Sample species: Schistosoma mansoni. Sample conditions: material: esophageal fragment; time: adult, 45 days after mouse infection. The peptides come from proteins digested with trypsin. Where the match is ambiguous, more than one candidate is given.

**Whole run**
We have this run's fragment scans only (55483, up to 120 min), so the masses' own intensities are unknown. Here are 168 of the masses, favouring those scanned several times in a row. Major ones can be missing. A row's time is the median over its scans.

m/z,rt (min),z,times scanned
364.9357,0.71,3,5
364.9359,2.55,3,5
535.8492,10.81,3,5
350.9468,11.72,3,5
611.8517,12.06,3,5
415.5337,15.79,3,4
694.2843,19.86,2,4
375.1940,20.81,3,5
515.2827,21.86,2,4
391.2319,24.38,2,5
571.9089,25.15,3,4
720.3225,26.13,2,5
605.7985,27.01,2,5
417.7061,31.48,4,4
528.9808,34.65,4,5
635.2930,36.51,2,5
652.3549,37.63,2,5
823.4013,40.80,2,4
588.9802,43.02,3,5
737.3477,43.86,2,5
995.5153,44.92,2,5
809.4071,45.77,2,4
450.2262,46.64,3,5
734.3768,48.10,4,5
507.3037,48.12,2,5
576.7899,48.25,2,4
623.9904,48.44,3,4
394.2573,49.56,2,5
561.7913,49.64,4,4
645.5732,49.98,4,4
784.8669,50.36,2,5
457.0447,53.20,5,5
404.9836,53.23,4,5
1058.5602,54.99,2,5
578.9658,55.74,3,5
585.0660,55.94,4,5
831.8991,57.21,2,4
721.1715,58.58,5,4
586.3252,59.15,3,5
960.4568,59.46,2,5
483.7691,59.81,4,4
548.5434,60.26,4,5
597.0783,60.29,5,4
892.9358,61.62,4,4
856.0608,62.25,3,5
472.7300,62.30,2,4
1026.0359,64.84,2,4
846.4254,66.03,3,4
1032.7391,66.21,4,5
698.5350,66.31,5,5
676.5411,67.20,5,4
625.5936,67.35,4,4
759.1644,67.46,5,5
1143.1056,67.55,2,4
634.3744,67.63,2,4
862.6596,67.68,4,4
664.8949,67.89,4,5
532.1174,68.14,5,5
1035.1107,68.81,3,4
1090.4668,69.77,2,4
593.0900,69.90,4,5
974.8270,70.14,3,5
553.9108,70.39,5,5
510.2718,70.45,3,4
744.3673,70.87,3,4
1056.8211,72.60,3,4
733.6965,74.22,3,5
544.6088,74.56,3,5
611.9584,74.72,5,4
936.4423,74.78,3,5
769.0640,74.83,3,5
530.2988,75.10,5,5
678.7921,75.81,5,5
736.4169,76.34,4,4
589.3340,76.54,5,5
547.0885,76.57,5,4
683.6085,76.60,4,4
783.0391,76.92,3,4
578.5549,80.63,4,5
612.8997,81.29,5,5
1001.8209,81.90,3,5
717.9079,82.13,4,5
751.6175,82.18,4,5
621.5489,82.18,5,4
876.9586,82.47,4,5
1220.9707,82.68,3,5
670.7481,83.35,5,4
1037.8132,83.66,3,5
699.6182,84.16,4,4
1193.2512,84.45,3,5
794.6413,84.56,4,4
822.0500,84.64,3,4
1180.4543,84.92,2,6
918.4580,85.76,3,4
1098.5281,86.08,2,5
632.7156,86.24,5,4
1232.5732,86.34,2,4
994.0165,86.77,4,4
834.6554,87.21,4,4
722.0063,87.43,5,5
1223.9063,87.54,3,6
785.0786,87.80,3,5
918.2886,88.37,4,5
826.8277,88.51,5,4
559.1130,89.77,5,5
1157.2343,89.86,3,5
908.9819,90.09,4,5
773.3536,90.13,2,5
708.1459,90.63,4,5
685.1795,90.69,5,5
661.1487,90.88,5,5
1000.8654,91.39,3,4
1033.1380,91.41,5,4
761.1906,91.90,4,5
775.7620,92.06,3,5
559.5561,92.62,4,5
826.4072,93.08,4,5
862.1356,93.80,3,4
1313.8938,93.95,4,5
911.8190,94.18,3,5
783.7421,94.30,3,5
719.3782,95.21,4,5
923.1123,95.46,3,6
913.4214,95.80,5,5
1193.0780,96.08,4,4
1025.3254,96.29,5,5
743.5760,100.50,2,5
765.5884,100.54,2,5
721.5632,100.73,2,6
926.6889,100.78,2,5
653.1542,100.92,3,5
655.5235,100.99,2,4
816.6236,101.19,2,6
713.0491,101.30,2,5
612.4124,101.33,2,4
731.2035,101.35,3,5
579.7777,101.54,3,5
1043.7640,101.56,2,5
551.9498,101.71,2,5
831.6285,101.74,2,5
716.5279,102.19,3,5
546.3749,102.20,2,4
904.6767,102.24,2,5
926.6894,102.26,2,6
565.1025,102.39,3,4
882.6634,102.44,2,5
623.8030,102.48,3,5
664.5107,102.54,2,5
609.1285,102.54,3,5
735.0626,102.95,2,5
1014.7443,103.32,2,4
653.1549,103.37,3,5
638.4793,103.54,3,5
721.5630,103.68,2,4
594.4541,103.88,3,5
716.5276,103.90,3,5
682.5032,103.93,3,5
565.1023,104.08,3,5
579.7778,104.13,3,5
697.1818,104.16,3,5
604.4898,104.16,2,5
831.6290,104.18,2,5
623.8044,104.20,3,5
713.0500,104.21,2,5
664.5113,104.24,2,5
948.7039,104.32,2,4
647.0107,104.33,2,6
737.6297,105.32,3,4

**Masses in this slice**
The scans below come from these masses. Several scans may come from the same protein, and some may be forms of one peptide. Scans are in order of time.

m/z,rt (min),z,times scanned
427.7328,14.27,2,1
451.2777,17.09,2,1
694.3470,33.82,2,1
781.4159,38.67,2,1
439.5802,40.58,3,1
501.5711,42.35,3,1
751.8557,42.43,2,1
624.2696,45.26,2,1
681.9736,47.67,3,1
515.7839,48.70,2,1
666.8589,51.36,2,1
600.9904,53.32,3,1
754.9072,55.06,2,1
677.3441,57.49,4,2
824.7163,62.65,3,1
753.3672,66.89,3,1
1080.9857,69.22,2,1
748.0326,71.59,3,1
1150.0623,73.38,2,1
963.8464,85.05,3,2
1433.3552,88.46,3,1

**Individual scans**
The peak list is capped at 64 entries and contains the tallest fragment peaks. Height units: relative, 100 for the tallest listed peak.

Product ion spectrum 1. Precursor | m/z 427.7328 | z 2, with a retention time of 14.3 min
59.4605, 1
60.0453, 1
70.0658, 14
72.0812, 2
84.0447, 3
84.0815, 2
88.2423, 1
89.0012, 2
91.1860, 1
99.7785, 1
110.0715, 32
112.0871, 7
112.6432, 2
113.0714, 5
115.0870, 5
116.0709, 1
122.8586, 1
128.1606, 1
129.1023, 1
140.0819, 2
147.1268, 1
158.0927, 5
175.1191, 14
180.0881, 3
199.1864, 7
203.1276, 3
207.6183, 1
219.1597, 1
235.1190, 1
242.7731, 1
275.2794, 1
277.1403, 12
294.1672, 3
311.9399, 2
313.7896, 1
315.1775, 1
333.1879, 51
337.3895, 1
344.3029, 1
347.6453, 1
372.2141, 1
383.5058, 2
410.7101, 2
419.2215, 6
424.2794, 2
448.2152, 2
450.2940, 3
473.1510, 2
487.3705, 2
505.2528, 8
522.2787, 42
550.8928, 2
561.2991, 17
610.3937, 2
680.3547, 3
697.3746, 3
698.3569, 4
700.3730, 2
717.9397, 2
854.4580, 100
Assignments: 110.0715 immonium H; 112.0871 immonium R-NH3; 158.0927 y1-NH3; 175.1191 y1; 277.1403 b2-NH3; 294.1672 b2; 315.1775 y3-H2O; 333.1879 y3; 419.2215 parent-NH3++; 448.2152 y4; 505.2528 b4-NH3; 522.2787 b4; 561.2991 y5; 700.3730 y6-NH3; 854.4580 parent
Interpretation: HRLDTGR
Assignment confidence: near certain
Source protein: Family C2 unassigned peptidase (C02 family) (A0A3Q0KJ03)

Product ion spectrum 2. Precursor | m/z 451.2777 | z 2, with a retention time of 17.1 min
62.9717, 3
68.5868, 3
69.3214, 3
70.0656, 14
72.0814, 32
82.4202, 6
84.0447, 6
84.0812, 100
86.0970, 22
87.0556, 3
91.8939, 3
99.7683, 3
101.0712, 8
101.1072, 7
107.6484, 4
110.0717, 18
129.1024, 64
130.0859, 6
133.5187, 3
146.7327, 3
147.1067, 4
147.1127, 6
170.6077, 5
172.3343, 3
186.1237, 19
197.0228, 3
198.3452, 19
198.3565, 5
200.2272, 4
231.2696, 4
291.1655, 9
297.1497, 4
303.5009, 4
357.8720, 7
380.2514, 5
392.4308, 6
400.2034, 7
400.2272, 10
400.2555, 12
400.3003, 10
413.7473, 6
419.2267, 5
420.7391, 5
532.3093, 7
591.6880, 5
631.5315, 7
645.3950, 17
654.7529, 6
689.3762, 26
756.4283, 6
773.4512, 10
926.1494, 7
Assignments: 84.0447 immonium Q-NH3; 84.0812 immonium K-NH3; 86.0970 immonium L/I; 101.0712 immonium Q; 101.1072 a1; 129.1024 y1-H2O; 130.0859 y1-NH3; 147.1127 y1; 186.1237 y2-H2O; 291.1655 y3; 419.2267 y4; 532.3093 y5; 645.3950 y6; 756.4283 y7-NH3; 773.4512 y7
Interpretation: KQLLQSGK
Assignment confidence: near certain
Source protein: Family C2 unassigned peptidase (C02 family) (A0A3Q0KJ03)

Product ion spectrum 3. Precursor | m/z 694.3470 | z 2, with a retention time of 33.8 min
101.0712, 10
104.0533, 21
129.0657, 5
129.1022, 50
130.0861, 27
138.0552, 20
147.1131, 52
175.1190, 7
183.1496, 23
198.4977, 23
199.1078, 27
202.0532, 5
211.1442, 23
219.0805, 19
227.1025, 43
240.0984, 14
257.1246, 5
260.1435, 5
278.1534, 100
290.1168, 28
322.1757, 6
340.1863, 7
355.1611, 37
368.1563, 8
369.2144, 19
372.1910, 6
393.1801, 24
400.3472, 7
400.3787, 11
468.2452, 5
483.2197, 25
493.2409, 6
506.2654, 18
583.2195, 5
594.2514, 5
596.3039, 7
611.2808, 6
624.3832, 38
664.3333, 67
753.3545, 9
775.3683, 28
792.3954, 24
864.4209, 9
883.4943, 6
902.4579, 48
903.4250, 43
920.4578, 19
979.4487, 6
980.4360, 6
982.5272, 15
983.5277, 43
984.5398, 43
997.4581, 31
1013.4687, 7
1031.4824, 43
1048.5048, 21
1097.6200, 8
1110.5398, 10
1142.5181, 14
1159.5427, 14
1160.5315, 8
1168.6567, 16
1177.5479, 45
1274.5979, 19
Assignments: 101.0712 immonium Q; 104.0533 immonium M; 129.1022 y1-H2O; 130.0861 y1-NH3; 147.1131 y1; 183.1496 a2; 199.1078 internal PE-CO; 211.1442 b2; 227.1025 internal PE; 257.1246 internal QQ; 260.1435 y2-H2O; 278.1534 y2; 322.1757 b3-H2O; 340.1863 b3; 355.1611 internal PEQ; 393.1801 y3; 468.2452 b4; 483.2197 internal PEQQ; 506.2654 y4; 596.3039 b5; 611.2808 internal PEQQQ; 664.3333 y6; 775.3683 y7-NH3; 792.3954 y7; 864.4209 b8-H2O; 903.4250 y8-NH3; 920.4578 y8; 1031.4824 y9-NH3; 1048.5048 y9; 1110.5398 b10; 1159.5427 y10-H2O; 1160.5315 y10-NH3; 1177.5479 y10; 1274.5979 y11
Interpretation: LPEQQQGTLDMK
Assignment confidence: near certain
Source protein: Family C2 unassigned peptidase (C02 family) (A0A3Q0KJ03)

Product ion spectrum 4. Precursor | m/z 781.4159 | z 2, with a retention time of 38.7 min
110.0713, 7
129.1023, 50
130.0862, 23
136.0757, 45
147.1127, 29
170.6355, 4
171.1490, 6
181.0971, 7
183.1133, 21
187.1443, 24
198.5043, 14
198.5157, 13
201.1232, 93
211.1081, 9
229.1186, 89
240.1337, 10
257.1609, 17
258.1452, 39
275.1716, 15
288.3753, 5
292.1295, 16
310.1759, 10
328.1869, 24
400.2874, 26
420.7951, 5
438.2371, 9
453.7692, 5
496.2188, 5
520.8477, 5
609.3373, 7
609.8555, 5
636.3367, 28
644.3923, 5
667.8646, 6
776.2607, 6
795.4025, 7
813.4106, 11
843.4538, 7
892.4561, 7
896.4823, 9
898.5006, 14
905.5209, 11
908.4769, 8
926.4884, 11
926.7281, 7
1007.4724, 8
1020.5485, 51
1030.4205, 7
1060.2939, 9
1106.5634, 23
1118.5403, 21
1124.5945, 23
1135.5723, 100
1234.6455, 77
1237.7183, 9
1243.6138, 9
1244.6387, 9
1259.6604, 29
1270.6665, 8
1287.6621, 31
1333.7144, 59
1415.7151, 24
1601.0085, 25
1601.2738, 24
Assignments: 129.1023 y1-H2O; 130.0862 y1-NH3; 136.0757 immonium Y; 147.1127 y1; 201.1232 a2; 211.1081 b2-H2O; 229.1186 b2; 257.1609 y2-H2O; 258.1452 y2-NH3; 275.1716 y2; 292.1295 internal YQ; 310.1759 b3-H2O; 328.1869 b3; 438.2371 y3; 636.3367 y5; 795.4025 b7-H2O; 813.4106 b7; 898.5006 a8; 905.5209 y7; 908.4769 b8-H2O; 926.4884 b8; 1020.5485 y8; 1118.5403 y9-NH3; 1124.5945 b10; 1135.5723 y9; 1234.6455 y10; 1259.6604 a11; 1287.6621 b11; 1333.7144 y11; 1415.7151 b12
Interpretation: EVVVDDRLPTYQK
Assignment confidence: near certain
Source protein: Family C2 unassigned peptidase (C02 family) (A0A3Q0KJ03)

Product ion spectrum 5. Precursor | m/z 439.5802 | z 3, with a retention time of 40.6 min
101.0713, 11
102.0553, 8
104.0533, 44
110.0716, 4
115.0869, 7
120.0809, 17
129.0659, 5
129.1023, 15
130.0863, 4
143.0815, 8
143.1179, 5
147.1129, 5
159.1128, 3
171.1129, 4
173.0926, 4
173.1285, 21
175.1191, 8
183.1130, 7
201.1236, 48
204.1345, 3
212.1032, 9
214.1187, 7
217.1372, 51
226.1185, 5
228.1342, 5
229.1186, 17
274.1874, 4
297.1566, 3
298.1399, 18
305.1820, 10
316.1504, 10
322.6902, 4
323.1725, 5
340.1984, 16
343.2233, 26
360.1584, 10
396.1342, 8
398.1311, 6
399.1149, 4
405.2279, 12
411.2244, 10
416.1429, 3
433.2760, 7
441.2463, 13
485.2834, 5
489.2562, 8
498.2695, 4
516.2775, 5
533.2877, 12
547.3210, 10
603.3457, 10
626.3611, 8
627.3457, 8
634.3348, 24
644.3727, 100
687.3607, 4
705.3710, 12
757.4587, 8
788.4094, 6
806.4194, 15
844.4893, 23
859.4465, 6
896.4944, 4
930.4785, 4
Assignments: 104.0533 immonium M; 129.1023 y1-H2O; 130.0863 y1-NH3; 147.1129 y1; 204.1345 y2; 217.1372 a2; 298.1399 internal DIS-H2O; 305.1820 y3; 316.1504 internal DIS; 322.6902 y6++; 340.1984 internal PNK; 360.1584 b3; 433.2760 y4; 441.2463 internal PNKT; 498.2695 b9-NH3++; 547.3210 y5; 626.3611 y6-H2O; 627.3457 y6-NH3; 644.3727 y6; 757.4587 y7; 844.4893 y8
Interpretation: MLDISIPNKTGK
Assignment confidence: near certain
Source protein: Family C2 unassigned peptidase (C02 family) (A0A3Q0KJ03)

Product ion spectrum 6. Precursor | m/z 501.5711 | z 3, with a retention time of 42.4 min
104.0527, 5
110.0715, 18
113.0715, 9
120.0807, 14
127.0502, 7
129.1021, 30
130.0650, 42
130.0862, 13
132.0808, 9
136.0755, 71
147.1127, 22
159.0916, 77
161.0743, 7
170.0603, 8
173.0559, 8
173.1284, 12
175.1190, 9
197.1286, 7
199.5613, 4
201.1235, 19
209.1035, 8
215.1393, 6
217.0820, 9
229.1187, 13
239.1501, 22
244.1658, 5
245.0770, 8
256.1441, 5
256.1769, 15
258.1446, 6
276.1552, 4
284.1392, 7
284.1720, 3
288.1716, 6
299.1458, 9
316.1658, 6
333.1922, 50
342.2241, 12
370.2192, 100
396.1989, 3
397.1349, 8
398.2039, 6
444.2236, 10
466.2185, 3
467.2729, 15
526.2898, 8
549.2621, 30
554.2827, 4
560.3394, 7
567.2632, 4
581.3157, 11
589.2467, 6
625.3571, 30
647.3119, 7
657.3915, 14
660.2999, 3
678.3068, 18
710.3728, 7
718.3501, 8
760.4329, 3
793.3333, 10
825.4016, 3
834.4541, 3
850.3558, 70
Assignments: 120.0807 b2-NH3++; 129.1021 y1-H2O; 130.0862 y1-NH3; 147.1127 y1; 159.0916 immonium W; 173.0559 internal GD; 217.0820 internal ES; 239.1501 b2-NH3; 245.0770 internal DE; 256.1441 internal PW-CO; 256.1769 b2; 284.1392 internal PW; 316.1658 y2-NH3; 333.1922 y2; 342.2241 a3; 370.2192 b3; 444.2236 y3-H2O; 467.2729 b4; 549.2621 y4; 554.2827 internal RNPW; 660.2999 y5-H2O; 678.3068 y5; 710.3728 b6; 793.3333 y6; 825.4016 b7; 850.3558 y7
Interpretation: VRNPWGDESEWK
Assignment confidence: near certain
Source protein: Family C2 unassigned peptidase (C02 family) (A0A3Q0KJ03)

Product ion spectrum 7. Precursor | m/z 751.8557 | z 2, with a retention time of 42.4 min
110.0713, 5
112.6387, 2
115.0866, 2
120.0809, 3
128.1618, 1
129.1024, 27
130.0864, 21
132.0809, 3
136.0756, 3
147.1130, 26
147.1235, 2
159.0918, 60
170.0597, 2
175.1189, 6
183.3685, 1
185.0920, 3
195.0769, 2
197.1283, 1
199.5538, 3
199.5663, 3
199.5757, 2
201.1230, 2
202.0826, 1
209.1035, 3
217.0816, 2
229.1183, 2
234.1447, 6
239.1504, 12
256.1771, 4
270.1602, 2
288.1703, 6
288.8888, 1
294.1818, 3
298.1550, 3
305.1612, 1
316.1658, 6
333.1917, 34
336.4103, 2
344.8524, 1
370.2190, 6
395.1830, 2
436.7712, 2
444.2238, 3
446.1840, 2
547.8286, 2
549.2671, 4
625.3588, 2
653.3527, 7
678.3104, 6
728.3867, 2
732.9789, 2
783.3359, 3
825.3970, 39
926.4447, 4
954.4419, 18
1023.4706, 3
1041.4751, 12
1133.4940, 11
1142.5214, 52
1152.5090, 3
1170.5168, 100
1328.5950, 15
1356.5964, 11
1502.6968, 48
Same neutral mass as scan 6, at another charge and at about the same time. Recurring here: scan 6's b2, b3, b7, y1, y2, y4 and y5.
Assignments: 129.1024 y1-H2O; 130.0864 y1-NH3; 147.1130 y1; 159.0918 immonium W; 217.0816 internal ES; 239.1504 b2-NH3; 256.1771 b2; 316.1658 y2-NH3; 333.1917 y2; 370.2190 b3; 444.2238 y3-H2O; 549.2671 y4; 625.3588 a5; 653.3527 b5; 678.3104 y5; 825.3970 b7; 926.4447 a8; 954.4419 b8; 1023.4706 b9-H2O; 1041.4751 b9; 1133.4940 y9; 1142.5214 a10; 1152.5090 b10-H2O; 1170.5168 b10; 1328.5950 a11; 1356.5964 b11; 1502.6968 parent
Interpretation: VRNPWGDESEWK
Assignment confidence: near certain
Source protein: Family C2 unassigned peptidase (C02 family) (A0A3Q0KJ03)

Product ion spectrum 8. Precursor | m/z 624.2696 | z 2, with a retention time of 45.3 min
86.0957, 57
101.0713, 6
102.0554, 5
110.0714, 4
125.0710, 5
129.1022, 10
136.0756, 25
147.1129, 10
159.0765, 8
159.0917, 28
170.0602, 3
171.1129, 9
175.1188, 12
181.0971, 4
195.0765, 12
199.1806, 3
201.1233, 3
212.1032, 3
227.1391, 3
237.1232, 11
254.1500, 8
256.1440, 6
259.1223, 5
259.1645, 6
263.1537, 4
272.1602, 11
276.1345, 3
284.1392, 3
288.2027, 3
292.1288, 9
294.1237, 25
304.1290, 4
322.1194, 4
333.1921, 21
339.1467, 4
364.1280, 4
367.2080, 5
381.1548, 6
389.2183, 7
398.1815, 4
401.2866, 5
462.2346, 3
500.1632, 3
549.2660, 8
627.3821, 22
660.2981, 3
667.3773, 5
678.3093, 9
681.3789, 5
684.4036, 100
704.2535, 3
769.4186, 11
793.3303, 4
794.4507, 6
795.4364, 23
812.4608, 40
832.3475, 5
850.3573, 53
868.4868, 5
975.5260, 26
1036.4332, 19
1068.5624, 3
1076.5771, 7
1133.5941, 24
Relative to scan 6, the neutral mass is about 255.17 Da lighter. Recurring here: that scan's y1, y2, y4, y5, y6 and y7. Shifted by that mass: scan 6's b4 to 212.1032 (b2 here).
Assignments: 102.0554 immonium E; 129.1022 y1-H2O; 147.1129 y1; 159.0917 immonium W; 195.0765 b2-NH3; 212.1032 b2; 333.1921 y2; 381.1548 b3-NH3; 398.1815 b3; 462.2346 y3; 549.2660 y4; 660.2981 y5-H2O; 678.3093 y5; 793.3303 y6; 832.3475 y7-H2O; 850.3573 y7; 1036.4332 y8
Interpretation: NPWGDESEWK
Assignment confidence: near certain
Source protein: Family C2 unassigned peptidase (C02 family) (A0A3Q0KJ03)
Likely also present: IGTYQGPELIR (2+, m/z 623.84): 171.1129 b2; 175.1188 y1; 272.1602 b3; 288.2027 y2; 401.2866 y3; 627.3821 y5; 684.4036 y6; 812.4608 y7; 975.5260 y8; 1076.5771 y9; 1133.5941 y10

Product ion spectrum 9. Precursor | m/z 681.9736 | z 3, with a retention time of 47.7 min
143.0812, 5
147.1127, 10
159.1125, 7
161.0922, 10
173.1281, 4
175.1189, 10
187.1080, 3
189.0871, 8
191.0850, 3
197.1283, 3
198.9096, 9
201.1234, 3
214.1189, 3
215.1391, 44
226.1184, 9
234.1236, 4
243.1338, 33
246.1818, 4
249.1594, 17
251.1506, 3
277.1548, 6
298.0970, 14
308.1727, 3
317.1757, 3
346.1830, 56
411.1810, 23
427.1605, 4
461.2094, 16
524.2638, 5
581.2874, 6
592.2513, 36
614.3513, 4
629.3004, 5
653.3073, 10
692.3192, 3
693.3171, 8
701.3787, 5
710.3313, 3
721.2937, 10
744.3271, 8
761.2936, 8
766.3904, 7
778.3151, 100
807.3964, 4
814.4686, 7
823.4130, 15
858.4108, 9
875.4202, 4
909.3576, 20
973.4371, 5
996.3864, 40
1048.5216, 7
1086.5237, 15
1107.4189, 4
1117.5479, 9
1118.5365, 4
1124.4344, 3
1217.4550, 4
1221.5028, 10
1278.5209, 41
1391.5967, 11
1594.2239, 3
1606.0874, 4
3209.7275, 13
Assignments: 175.1189 y1; 215.1391 a2; 226.1184 internal PQ; 243.1338 b2; 251.1506 internal HL; 298.0970 internal C[Carbamidomethyl]H; 308.1727 internal HLG; 346.1830 y3; 411.1810 internal IC[Carbamidomethyl]H; 461.2094 y4; 524.2638 internal IC[Carbamidomethyl]HL; 592.2513 y5; 653.3073 b5; 721.2937 y6; 761.2936 y7-NH3; 766.3904 b6; 778.3151 y7; 823.4130 b7; 909.3576 y8; 996.3864 y9; 1048.5216 b9; 1107.4189 y10-NH3; 1117.5479 b10-H2O; 1118.5365 b10-NH3; 1221.5028 y11; 1278.5209 y12; 1391.5967 y13
Interpretation: LEIC[Carbamidomethyl]HLGPQSMGEMDGNR
Assignment confidence: near certain
Source protein: Family C2 unassigned peptidase (C02 family) (A0A3Q0KJ03)

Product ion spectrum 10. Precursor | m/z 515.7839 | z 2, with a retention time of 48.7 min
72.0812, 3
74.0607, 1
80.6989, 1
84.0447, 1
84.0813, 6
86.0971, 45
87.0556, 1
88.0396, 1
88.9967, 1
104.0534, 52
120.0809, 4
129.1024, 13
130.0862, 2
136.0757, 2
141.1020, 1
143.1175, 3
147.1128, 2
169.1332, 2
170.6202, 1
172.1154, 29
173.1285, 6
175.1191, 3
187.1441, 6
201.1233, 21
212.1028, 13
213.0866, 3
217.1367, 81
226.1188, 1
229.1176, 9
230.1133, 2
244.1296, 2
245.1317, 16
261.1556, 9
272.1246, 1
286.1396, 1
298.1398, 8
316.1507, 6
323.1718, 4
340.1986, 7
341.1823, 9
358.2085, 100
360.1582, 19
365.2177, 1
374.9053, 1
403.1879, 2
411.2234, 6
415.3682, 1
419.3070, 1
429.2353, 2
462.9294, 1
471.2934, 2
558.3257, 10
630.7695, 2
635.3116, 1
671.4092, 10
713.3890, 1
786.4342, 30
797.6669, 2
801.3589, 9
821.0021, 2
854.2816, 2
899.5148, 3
Relative to scan 5, this peptide measures about 286.17 Da lighter. Recurring here: scan 5's b3 and y1. Moved by the same mass: scan 5's y5 to 261.1556 (y2 here), y6 to 358.2085 (y3 here), y7 to 471.2934 (y4 here), y8 to 558.3257 (y5 here).
Assignments: 84.0813 immonium K-NH3; 86.0971 immonium L/I; 87.0556 immonium N; 88.0396 immonium D; 104.0534 immonium M; 129.1024 y1-H2O; 130.0862 y1-NH3; 147.1128 y1; 173.1285 internal IS-CO; 201.1233 internal IS; 212.1028 internal PN; 217.1367 a2; 229.1176 internal LD; 244.1296 y2-NH3; 245.1317 b2; 261.1556 y2; 298.1398 internal DIS-H2O; 316.1507 internal DIS; 340.1986 y3-H2O; 341.1823 y3-NH3; 358.2085 y3; 360.1582 b3; 429.2353 internal LDIS; 471.2934 y4; 558.3257 y5; 671.4092 y6; 786.4342 y7; 899.5148 y8
Interpretation: MLDISIPNK
Assignment confidence: near certain
Source protein: Family C2 unassigned peptidase (C02 family) (A0A3Q0KJ03)

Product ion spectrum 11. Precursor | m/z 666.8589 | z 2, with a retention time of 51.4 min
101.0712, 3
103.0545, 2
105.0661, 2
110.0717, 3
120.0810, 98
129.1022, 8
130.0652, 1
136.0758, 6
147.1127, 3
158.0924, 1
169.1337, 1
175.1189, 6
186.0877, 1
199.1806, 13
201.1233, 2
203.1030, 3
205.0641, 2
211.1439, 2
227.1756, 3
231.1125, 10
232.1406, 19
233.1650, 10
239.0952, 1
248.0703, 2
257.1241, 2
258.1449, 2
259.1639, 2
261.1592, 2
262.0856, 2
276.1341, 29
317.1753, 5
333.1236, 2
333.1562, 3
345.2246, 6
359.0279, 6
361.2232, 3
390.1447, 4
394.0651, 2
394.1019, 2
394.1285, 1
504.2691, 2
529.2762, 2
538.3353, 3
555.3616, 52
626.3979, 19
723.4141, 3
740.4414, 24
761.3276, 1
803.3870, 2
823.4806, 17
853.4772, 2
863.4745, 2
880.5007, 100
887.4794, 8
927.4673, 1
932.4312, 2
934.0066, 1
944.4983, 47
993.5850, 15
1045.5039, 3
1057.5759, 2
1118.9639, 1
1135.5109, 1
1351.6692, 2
Assignments: 101.0712 a2; 120.0810 immonium F; 158.0924 y1-NH3; 175.1189 y1; 186.0877 internal NA; 199.1806 internal LI-CO; 205.0641 internal GM[Oxidation]; 211.1439 internal PL; 227.1756 internal LI; 232.1406 y2; 233.1650 internal FI-CO; 261.1592 internal FI; 262.0856 internal M[Oxidation]N; 276.1341 b3; 333.1236 internal M[Oxidation]NA; 345.2246 y3; 390.1447 internal GM[Oxidation]NA; 529.2762 b6-CH4SO; 538.3353 y5-NH3; 555.3616 y5; 626.3979 y6; 723.4141 y7-NH3; 740.4414 y7; 761.3276 b8-NH3; 823.4806 y8-CH4SO; 880.5007 y9-CH4SO; 887.4794 y8; 927.4673 y9-NH3; 944.4983 y9; 993.5850 y10-CH4SO; 1057.5759 y10
Interpretation: GAFIGM[Oxidation]NAPLIGR
Assignment confidence: near certain
Source protein: Family C2 unassigned peptidase (C02 family) (A0A3Q0KJ03)

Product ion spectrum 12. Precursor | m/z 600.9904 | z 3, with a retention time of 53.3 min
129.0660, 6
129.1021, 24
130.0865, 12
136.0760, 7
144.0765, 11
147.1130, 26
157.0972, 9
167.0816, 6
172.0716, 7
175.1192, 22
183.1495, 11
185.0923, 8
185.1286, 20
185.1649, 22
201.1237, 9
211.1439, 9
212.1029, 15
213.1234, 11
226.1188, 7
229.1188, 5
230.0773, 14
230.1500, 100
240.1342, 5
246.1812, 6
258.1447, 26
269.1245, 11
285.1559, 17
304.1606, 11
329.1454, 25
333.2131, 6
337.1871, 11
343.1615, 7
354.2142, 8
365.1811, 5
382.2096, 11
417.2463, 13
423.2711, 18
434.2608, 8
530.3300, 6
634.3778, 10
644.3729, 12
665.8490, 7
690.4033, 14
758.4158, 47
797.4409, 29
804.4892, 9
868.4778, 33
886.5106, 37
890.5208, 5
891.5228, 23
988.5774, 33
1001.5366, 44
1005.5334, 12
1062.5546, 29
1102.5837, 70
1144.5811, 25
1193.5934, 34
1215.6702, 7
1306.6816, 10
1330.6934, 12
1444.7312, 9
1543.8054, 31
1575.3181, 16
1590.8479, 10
Assignments: 129.1021 y1-H2O; 130.0865 y1-NH3; 136.0760 immonium Y; 147.1130 y1; 183.1495 a2; 211.1439 b2; 246.1812 y2; 269.1245 internal PNG; 285.1559 internal NGL; 333.2131 y3; 354.2142 a4; 365.1811 b4-NH3; 382.2096 b4; 434.2608 y4; 634.3778 y6; 797.4409 y7; 868.4778 y8; 1005.5334 y9; 1062.5546 y10; 1193.5934 y11; 1306.6816 y12
Interpretation: LPNGLIMGHAYSITSVK
Assignment confidence: very likely
Source protein: Family C2 unassigned peptidase (C02 family) (A0A3Q0KJ03)

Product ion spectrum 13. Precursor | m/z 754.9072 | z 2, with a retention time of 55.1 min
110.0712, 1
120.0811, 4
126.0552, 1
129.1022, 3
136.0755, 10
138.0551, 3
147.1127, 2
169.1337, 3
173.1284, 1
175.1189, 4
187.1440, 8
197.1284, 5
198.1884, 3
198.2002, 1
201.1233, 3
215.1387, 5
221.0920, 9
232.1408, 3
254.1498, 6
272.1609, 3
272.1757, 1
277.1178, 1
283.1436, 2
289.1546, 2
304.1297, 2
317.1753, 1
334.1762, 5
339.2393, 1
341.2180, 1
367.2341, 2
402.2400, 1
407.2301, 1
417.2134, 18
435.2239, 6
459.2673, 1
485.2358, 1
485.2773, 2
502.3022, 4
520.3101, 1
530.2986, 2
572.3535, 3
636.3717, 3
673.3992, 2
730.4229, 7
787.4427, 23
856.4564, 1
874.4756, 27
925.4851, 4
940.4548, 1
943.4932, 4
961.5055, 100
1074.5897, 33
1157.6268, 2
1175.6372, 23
Assignments: 136.0755 immonium Y; 173.1284 internal IS-CO; 175.1189 y1; 187.1440 internal LT-CO; 197.1284 internal LT-H2O; 201.1233 internal IS; 215.1387 internal LT; 221.0920 b2; 232.1408 y2; 254.1498 internal GLT-H2O; 272.1609 internal GLT; 334.1762 b3; 341.2180 internal INL; 407.2301 a4; 417.2134 b4-H2O; 435.2239 b4; 459.2673 y4; 530.2986 b5-H2O; 572.3535 y5; 673.3992 y6; 730.4229 y7; 787.4427 y8; 856.4564 y9-H2O; 874.4756 y9; 943.4932 y10-H2O; 961.5055 y10; 1074.5897 y11; 1157.6268 y12-H2O; 1175.6372 y12
Interpretation: YGLTISSGGTINLGR
Assignment confidence: near certain
Source protein: Family C2 unassigned peptidase (C02 family) (A0A3Q0KJ03)

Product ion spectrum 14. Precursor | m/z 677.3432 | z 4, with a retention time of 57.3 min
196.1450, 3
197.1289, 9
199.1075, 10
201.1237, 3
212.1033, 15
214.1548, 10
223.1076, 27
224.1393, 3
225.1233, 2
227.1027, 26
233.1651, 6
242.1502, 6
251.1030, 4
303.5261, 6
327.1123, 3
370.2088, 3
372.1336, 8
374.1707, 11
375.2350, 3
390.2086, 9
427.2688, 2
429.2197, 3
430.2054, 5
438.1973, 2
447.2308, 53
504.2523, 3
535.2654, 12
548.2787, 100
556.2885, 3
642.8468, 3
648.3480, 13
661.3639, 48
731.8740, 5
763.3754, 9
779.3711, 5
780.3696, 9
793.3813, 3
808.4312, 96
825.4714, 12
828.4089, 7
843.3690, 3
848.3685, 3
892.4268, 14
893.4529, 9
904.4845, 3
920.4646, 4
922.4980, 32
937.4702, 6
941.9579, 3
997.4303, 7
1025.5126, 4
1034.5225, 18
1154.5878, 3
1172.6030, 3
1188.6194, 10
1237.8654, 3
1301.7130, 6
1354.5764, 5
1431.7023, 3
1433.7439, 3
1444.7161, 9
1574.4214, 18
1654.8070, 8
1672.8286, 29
Assignments: 199.1075 internal PE-CO; 212.1033 internal PN; 214.1548 a2; 224.1393 b2-H2O; 225.1233 b2-NH3; 227.1027 internal PE; 242.1502 b2; 370.2088 b3; 372.1336 internal C[Carbamidomethyl]PN; 374.1707 internal PEF; 390.2086 y4; 429.2197 y5-H2O; 430.2054 y5-NH3; 438.1973 internal PNPE; 447.2308 y5; 548.2787 y6; 556.2885 b4; 642.8468 b10-NH3++; 661.3639 y7; 808.4312 y8; 825.4714 b6; 828.4089 b13-NH3++; 937.4702 y9; 1034.5225 y10; 1188.6194 b9; 1301.7130 b10; 1444.7161 b11-NH3; 1672.8286 b13
Interpretation: QIQWLRPHEIC[Carbamidomethyl]PNPEFITGGASR
Assignment confidence: near certain
Source protein: Family C2 unassigned peptidase (C02 family) (A0A3Q0KJ03)

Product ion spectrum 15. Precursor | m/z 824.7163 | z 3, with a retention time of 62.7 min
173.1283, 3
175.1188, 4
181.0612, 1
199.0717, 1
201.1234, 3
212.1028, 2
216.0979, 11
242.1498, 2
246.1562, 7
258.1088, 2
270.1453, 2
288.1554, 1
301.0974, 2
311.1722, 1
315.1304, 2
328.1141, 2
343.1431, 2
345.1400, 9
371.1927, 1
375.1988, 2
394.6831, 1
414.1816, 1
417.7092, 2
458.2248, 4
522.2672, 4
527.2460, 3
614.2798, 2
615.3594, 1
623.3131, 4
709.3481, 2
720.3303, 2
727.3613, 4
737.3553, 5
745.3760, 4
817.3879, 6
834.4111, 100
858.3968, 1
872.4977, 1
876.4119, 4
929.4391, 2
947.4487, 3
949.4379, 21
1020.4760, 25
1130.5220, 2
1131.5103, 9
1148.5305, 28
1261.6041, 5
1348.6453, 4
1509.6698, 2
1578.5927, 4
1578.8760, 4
Assignments: 173.1283 internal LS-CO; 175.1188 y1; 199.0717 b2-NH3; 201.1234 internal LS; 212.1028 internal PN; 216.0979 b2; 242.1498 internal IQ; 246.1562 y2; 258.1088 internal QE; 270.1453 internal LSS-H2O; 288.1554 internal LSS; 315.1304 internal QAD; 328.1141 b3-NH3; 345.1400 b3; 371.1927 internal QEL; 375.1988 y3; 417.7092 y7++; 458.2248 b4; 522.2672 y4; 527.2460 b5-H2O; 614.2798 b6-H2O; 623.3131 y5; 720.3303 y6-NH3; 727.3613 b7-H2O; 737.3553 y6; 745.3760 b7; 817.3879 y7-NH3; 834.4111 y7; 949.4379 y8; 1020.4760 y9; 1130.5220 y10-H2O; 1131.5103 y10-NH3; 1148.5305 y10; 1348.6453 y12
Interpretation: SQELSSLM[Oxidation]AC[Carbamidomethyl]SIQADPNTFEAR as its M+1 isotope
Assignment confidence: near certain
Source protein: Family C2 unassigned peptidase (C02 family) (A0A3Q0KJ03)

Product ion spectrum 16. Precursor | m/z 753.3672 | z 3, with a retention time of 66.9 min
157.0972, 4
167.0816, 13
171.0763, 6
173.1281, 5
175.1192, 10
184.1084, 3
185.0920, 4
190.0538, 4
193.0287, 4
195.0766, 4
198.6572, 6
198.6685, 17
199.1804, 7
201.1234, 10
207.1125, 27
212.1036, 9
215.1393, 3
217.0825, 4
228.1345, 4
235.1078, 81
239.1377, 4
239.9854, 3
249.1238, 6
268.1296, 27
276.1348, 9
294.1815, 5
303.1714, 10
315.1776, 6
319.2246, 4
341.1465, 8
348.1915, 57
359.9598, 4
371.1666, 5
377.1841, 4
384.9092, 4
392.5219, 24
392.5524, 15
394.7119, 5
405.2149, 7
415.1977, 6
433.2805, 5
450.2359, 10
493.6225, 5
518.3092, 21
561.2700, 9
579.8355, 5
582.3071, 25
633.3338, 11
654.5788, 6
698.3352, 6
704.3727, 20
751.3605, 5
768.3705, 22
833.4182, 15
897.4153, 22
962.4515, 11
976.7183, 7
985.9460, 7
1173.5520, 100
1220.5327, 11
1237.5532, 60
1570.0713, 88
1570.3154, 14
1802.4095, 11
Assignments: 175.1192 y1; 207.1125 a2; 235.1078 b2; 341.1465 internal PNE; 348.1915 b3; 377.1841 internal TFQ; 518.3092 y4-CH4SO; 561.2700 internal PSTFQ; 582.3071 y4; 633.3338 y5-CH4SO; 704.3727 y6-CH4SO; 768.3705 y6; 833.4182 y7-CH4SO; 897.4153 y7; 1173.5520 y10-CH4SO; 1220.5327 y10-NH3; 1237.5532 y10
Interpretation: YAIIPSTFQPNEEADFM[Oxidation]LR
Assignment confidence: very likely
Source protein: Family C2 unassigned peptidase (C02 family) (A0A3Q0KJ03)

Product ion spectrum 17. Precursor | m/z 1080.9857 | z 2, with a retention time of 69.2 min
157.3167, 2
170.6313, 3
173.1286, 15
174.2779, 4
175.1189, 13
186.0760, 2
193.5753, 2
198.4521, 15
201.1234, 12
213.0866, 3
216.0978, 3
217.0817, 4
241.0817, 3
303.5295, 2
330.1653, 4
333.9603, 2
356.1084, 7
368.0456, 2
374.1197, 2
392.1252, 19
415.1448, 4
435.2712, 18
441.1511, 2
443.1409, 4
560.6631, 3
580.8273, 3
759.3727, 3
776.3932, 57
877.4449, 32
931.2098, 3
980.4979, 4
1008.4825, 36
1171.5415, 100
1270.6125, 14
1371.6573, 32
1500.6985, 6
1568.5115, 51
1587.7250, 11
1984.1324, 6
Assignments: 173.1286 a2; 175.1189 y1; 201.1234 b2; 217.0817 internal SE; 330.1653 b3; 356.1084 internal EED-H2O; 374.1197 internal EED; 435.2712 y3; 759.3727 y6-NH3; 776.3932 y6; 877.4449 y7; 1008.4825 y8; 1171.5415 y9; 1270.6125 y10; 1371.6573 y11; 1500.6985 y12; 1587.7250 y13
Interpretation: SIEEDSETVYMTPEDFLR
Assignment confidence: near certain
Source protein: Calcium binding atopy-related autoantigen (G4VPR2)

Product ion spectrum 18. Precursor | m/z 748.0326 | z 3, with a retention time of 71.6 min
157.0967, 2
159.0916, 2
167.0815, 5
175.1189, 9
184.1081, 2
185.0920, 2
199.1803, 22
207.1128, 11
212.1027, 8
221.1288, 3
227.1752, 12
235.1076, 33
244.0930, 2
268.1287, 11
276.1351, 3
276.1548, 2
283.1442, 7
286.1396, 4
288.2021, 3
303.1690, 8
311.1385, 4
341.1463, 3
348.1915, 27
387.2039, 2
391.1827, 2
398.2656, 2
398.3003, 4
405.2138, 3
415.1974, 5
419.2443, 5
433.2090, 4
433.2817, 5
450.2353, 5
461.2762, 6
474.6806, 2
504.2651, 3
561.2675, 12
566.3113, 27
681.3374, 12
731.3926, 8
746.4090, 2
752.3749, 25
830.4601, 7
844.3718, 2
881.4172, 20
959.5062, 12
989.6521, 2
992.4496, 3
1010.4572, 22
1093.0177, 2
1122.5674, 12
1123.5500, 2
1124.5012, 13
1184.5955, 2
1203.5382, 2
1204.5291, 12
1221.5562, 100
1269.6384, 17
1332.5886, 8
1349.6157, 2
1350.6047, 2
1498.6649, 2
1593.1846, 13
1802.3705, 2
Against scan 16, the neutral mass is about 16.00 Da lighter. Shared peaks include that scan's b2, b3 and y1. Moved by the same mass: that scan's y4 to 566.3113, y6 to 752.3749, y7 to 881.4172, y10 to 1221.5562.
Assignments: 157.0967 internal PS-CO; 167.0815 internal PS-H2O; 175.1189 y1; 184.1081 internal PN-CO; 185.0920 internal PS; 207.1128 a2; 212.1027 internal PN; 235.1076 b2; 244.0930 internal NE; 268.1287 internal PST-H2O; 276.1351 internal FQ; 286.1396 internal PST; 288.2021 y2; 341.1463 internal PNE; 348.1915 b3; 419.2443 y3; 433.2090 internal PSTF; 433.2817 a4; 461.2762 b4; 561.2675 internal PSTFQ; 566.3113 y4; 681.3374 y5; 746.4090 b7; 752.3749 y6; 881.4172 y7; 992.4496 y8-H2O; 1010.4572 y8; 1124.5012 y9; 1203.5382 y10-H2O; 1204.5291 y10-NH3; 1221.5562 y10; 1332.5886 y11-NH3; 1349.6157 y11
Interpretation: YAIIPSTFQPNEEADFMLR
Assignment confidence: near certain
Source protein: Family C2 unassigned peptidase (C02 family) (A0A3Q0KJ03)
Likely also present: LLFYEVNLLDEK (2+, m/z 748.41): 227.1752 b2; 276.1548 y2; 391.1827 y3; 504.2651 y4; 731.3926 y6; 830.4601 y7; 959.5062 y8; 1122.5674 y9; 1269.6384 y10

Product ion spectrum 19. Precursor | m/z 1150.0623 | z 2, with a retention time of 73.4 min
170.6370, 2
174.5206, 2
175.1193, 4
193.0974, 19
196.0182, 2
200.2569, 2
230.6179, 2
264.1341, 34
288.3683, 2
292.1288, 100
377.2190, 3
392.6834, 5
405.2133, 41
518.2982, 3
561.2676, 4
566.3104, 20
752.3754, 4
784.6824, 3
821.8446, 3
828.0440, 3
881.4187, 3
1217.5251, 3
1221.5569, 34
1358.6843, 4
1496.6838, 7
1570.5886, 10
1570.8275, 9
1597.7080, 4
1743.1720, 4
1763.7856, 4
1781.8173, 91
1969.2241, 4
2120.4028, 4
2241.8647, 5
Relative to scan 18, the neutral mass is about 57.03 Da heavier. Shared peaks include scan 18's y1, y4, y6, y7 and y10. Shifted by that mass: scan 18's b4 to 518.2982.
Assignments: 175.1193 y1; 193.0974 a1; 264.1341 a2; 292.1288 b2; 377.2190 a3; 405.2133 b3; 518.2982 b4; 561.2676 internal PSTFQ; 566.3104 y4; 752.3754 y6; 881.4187 y7; 1221.5569 y10; 1496.6838 y12; 1781.8173 y15
Interpretation: [Carbamidomethyl]-YAIIPSTFQPNEEADFMLR
Assignment confidence: likely
Source protein: Family C2 unassigned peptidase (C02 family) (A0A3Q0KJ03), if the peptide is right

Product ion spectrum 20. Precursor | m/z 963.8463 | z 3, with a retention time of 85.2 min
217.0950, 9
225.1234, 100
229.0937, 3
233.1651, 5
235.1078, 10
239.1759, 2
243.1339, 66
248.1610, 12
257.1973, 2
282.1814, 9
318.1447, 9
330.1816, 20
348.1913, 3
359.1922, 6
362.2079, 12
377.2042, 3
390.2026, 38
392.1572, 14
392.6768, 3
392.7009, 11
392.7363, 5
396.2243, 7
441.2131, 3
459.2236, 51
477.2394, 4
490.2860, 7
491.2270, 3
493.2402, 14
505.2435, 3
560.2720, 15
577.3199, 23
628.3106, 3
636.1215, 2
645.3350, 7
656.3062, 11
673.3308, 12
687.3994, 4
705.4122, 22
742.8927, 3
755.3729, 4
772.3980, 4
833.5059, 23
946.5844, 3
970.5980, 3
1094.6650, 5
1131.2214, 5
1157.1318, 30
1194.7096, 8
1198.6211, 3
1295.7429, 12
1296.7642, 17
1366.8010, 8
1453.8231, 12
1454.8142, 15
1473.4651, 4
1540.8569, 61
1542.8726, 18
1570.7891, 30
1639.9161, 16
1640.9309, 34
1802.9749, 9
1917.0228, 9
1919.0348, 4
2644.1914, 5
Assignments: 217.0950 internal FS-H2O; 225.1234 b2-H2O; 229.0937 internal NN; 235.1078 internal FS; 243.1339 b2; 248.1610 y2; 257.1973 internal KK; 282.1814 internal PAL; 330.1816 internal LFS-H2O; 348.1913 internal LFS; 359.1922 y3-H2O; 362.2079 a3; 377.2042 y3; 390.2026 b3; 392.1572 internal NNY; 396.2243 internal PALN; 459.2236 b4-H2O; 477.2394 b4; 490.2860 y4; 491.2270 internal NNYV; 505.2435 internal LNNY; 560.2720 b5-H2O; 577.3199 y5; 673.3308 internal PALNNY; 687.3994 y6-H2O; 705.4122 y6; 833.5059 y7; 946.5844 y8; 1157.1318 b21++; 1194.7096 y10; 1198.6211 y22-NH3++; 1295.7429 y11; 1366.8010 y12; 1453.8231 y13; 1454.8142 y13 13C; 1540.8569 y14; 1639.9161 y15; 1802.9749 y16; 1917.0228 y17
Interpretation: [Acetyl]-SLFSTPALNNYVSSATTFIKKSIETK
Assignment confidence: near certain
Source protein: Family C2 unassigned peptidase (C02 family) (A0A3Q0KJ03)

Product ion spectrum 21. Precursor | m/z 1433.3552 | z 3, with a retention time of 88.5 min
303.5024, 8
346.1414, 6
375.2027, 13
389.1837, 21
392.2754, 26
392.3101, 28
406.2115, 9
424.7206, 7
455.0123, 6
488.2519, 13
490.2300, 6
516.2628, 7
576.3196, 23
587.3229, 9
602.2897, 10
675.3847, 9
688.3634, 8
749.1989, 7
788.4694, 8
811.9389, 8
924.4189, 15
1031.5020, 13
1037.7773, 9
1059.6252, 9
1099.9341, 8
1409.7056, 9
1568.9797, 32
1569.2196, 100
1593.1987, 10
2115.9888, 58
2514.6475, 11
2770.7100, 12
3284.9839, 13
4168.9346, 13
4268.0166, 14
Assignments: 375.2027 b3; 389.1837 y3-NH3; 406.2115 y3; 488.2519 internal PQYV; 490.2300 b4; 576.3196 y5; 587.3229 internal PQYVV; 675.3847 y6; 688.3634 internal PQYVVT; 788.4694 y7; 924.4189 b7; 1059.6252 y10
Interpretation: NFLDTFWINPQYVVTVEDPDEDDDENKGTLIVGLMQK
Assignment confidence: toss-up
Source protein: Family C2 unassigned peptidase (C02 family) (A0A3Q0KJ03), if the peptide is right

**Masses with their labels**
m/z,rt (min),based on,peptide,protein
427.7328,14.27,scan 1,HRLDTGR,Family C2 unassigned peptidase (C02 family) (A0A3Q0KJ03)
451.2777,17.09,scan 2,KQLLQSGK,Family C2 unassigned peptidase (C02 family) (A0A3Q0KJ03)
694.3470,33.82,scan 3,LPEQQQGTLDMK,Family C2 unassigned peptidase (C02 family) (A0A3Q0KJ03)
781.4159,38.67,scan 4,EVVVDDRLPTYQK,Family C2 unassigned peptidase (C02 family) (A0A3Q0KJ03)
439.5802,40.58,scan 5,MLDISIPNKTGK,Family C2 unassigned peptidase (C02 family) (A0A3Q0KJ03)
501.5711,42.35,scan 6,VRNPWGDESEWK,Family C2 unassigned peptidase (C02 family) (A0A3Q0KJ03)
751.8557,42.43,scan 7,VRNPWGDESEWK,Family C2 unassigned peptidase (C02 family) (A0A3Q0KJ03)
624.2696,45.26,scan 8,NPWGDESEWK,Family C2 unassigned peptidase (C02 family) (A0A3Q0KJ03)
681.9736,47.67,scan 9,LEIC[Carbamidomethyl]HLGPQSMGEMDGNR,Family C2 unassigned peptidase (C02 family) (A0A3Q0KJ03)
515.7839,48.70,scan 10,MLDISIPNK,Family C2 unassigned peptidase (C02 family) (A0A3Q0KJ03)
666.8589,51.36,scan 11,GAFIGM[Oxidation]NAPLIGR,Family C2 unassigned peptidase (C02 family) (A0A3Q0KJ03)
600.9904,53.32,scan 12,LPNGLIMGHAYSITSVK,Family C2 unassigned peptidase (C02 family) (A0A3Q0KJ03)
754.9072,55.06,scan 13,YGLTISSGGTINLGR,Family C2 unassigned peptidase (C02 family) (A0A3Q0KJ03)
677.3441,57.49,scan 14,QIQWLRPHEIC[Carbamidomethyl]PNPEFITGGASR,Family C2 unassigned peptidase (C02 family) (A0A3Q0KJ03)
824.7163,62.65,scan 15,SQELSSLM[Oxidation]AC[Carbamidomethyl]SIQADPNTFEAR as its M+1 isotope,Family C2 unassigned peptidase (C02 family) (A0A3Q0KJ03)
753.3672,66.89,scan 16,YAIIPSTFQPNEEADFM[Oxidation]LR,Family C2 unassigned peptidase (C02 family) (A0A3Q0KJ03)
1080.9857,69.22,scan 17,SIEEDSETVYMTPEDFLR,Calcium binding atopy-related autoantigen (G4VPR2)
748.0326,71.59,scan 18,YAIIPSTFQPNEEADFMLR,Family C2 unassigned peptidase (C02 family) (A0A3Q0KJ03)
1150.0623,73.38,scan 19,[Carbamidomethyl]-YAIIPSTFQPNEEADFMLR (uncertain),"Family C2 unassigned peptidase (C02 family) (A0A3Q0KJ03), if the peptide is right"
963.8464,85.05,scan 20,[Acetyl]-SLFSTPALNNYVSSATTFIKKSIETK,Family C2 unassigned peptidase (C02 family) (A0A3Q0KJ03)
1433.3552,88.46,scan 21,NFLDTFWINPQYVVTVEDPDEDDDENKGTLIVGLMQK (uncertain),"Family C2 unassigned peptidase (C02 family) (A0A3Q0KJ03), if the peptide is right"

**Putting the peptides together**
- Scans 1, 2, 3, 4, 5, 6, 7, 8, 9, 10, 11, 12, 13, 14, 15, 16, 18 and 20: 16 peptides of Family C2 unassigned peptidase (C02 family) (A0A3Q0KJ03). These scans cover residues 2-27, 36-63, 113-120, 143-165, 222-234, 303-353, 359-370, 415-432, 512-523 and 547-572 of its 779 residues. Scans 19 and 21 may belong here too.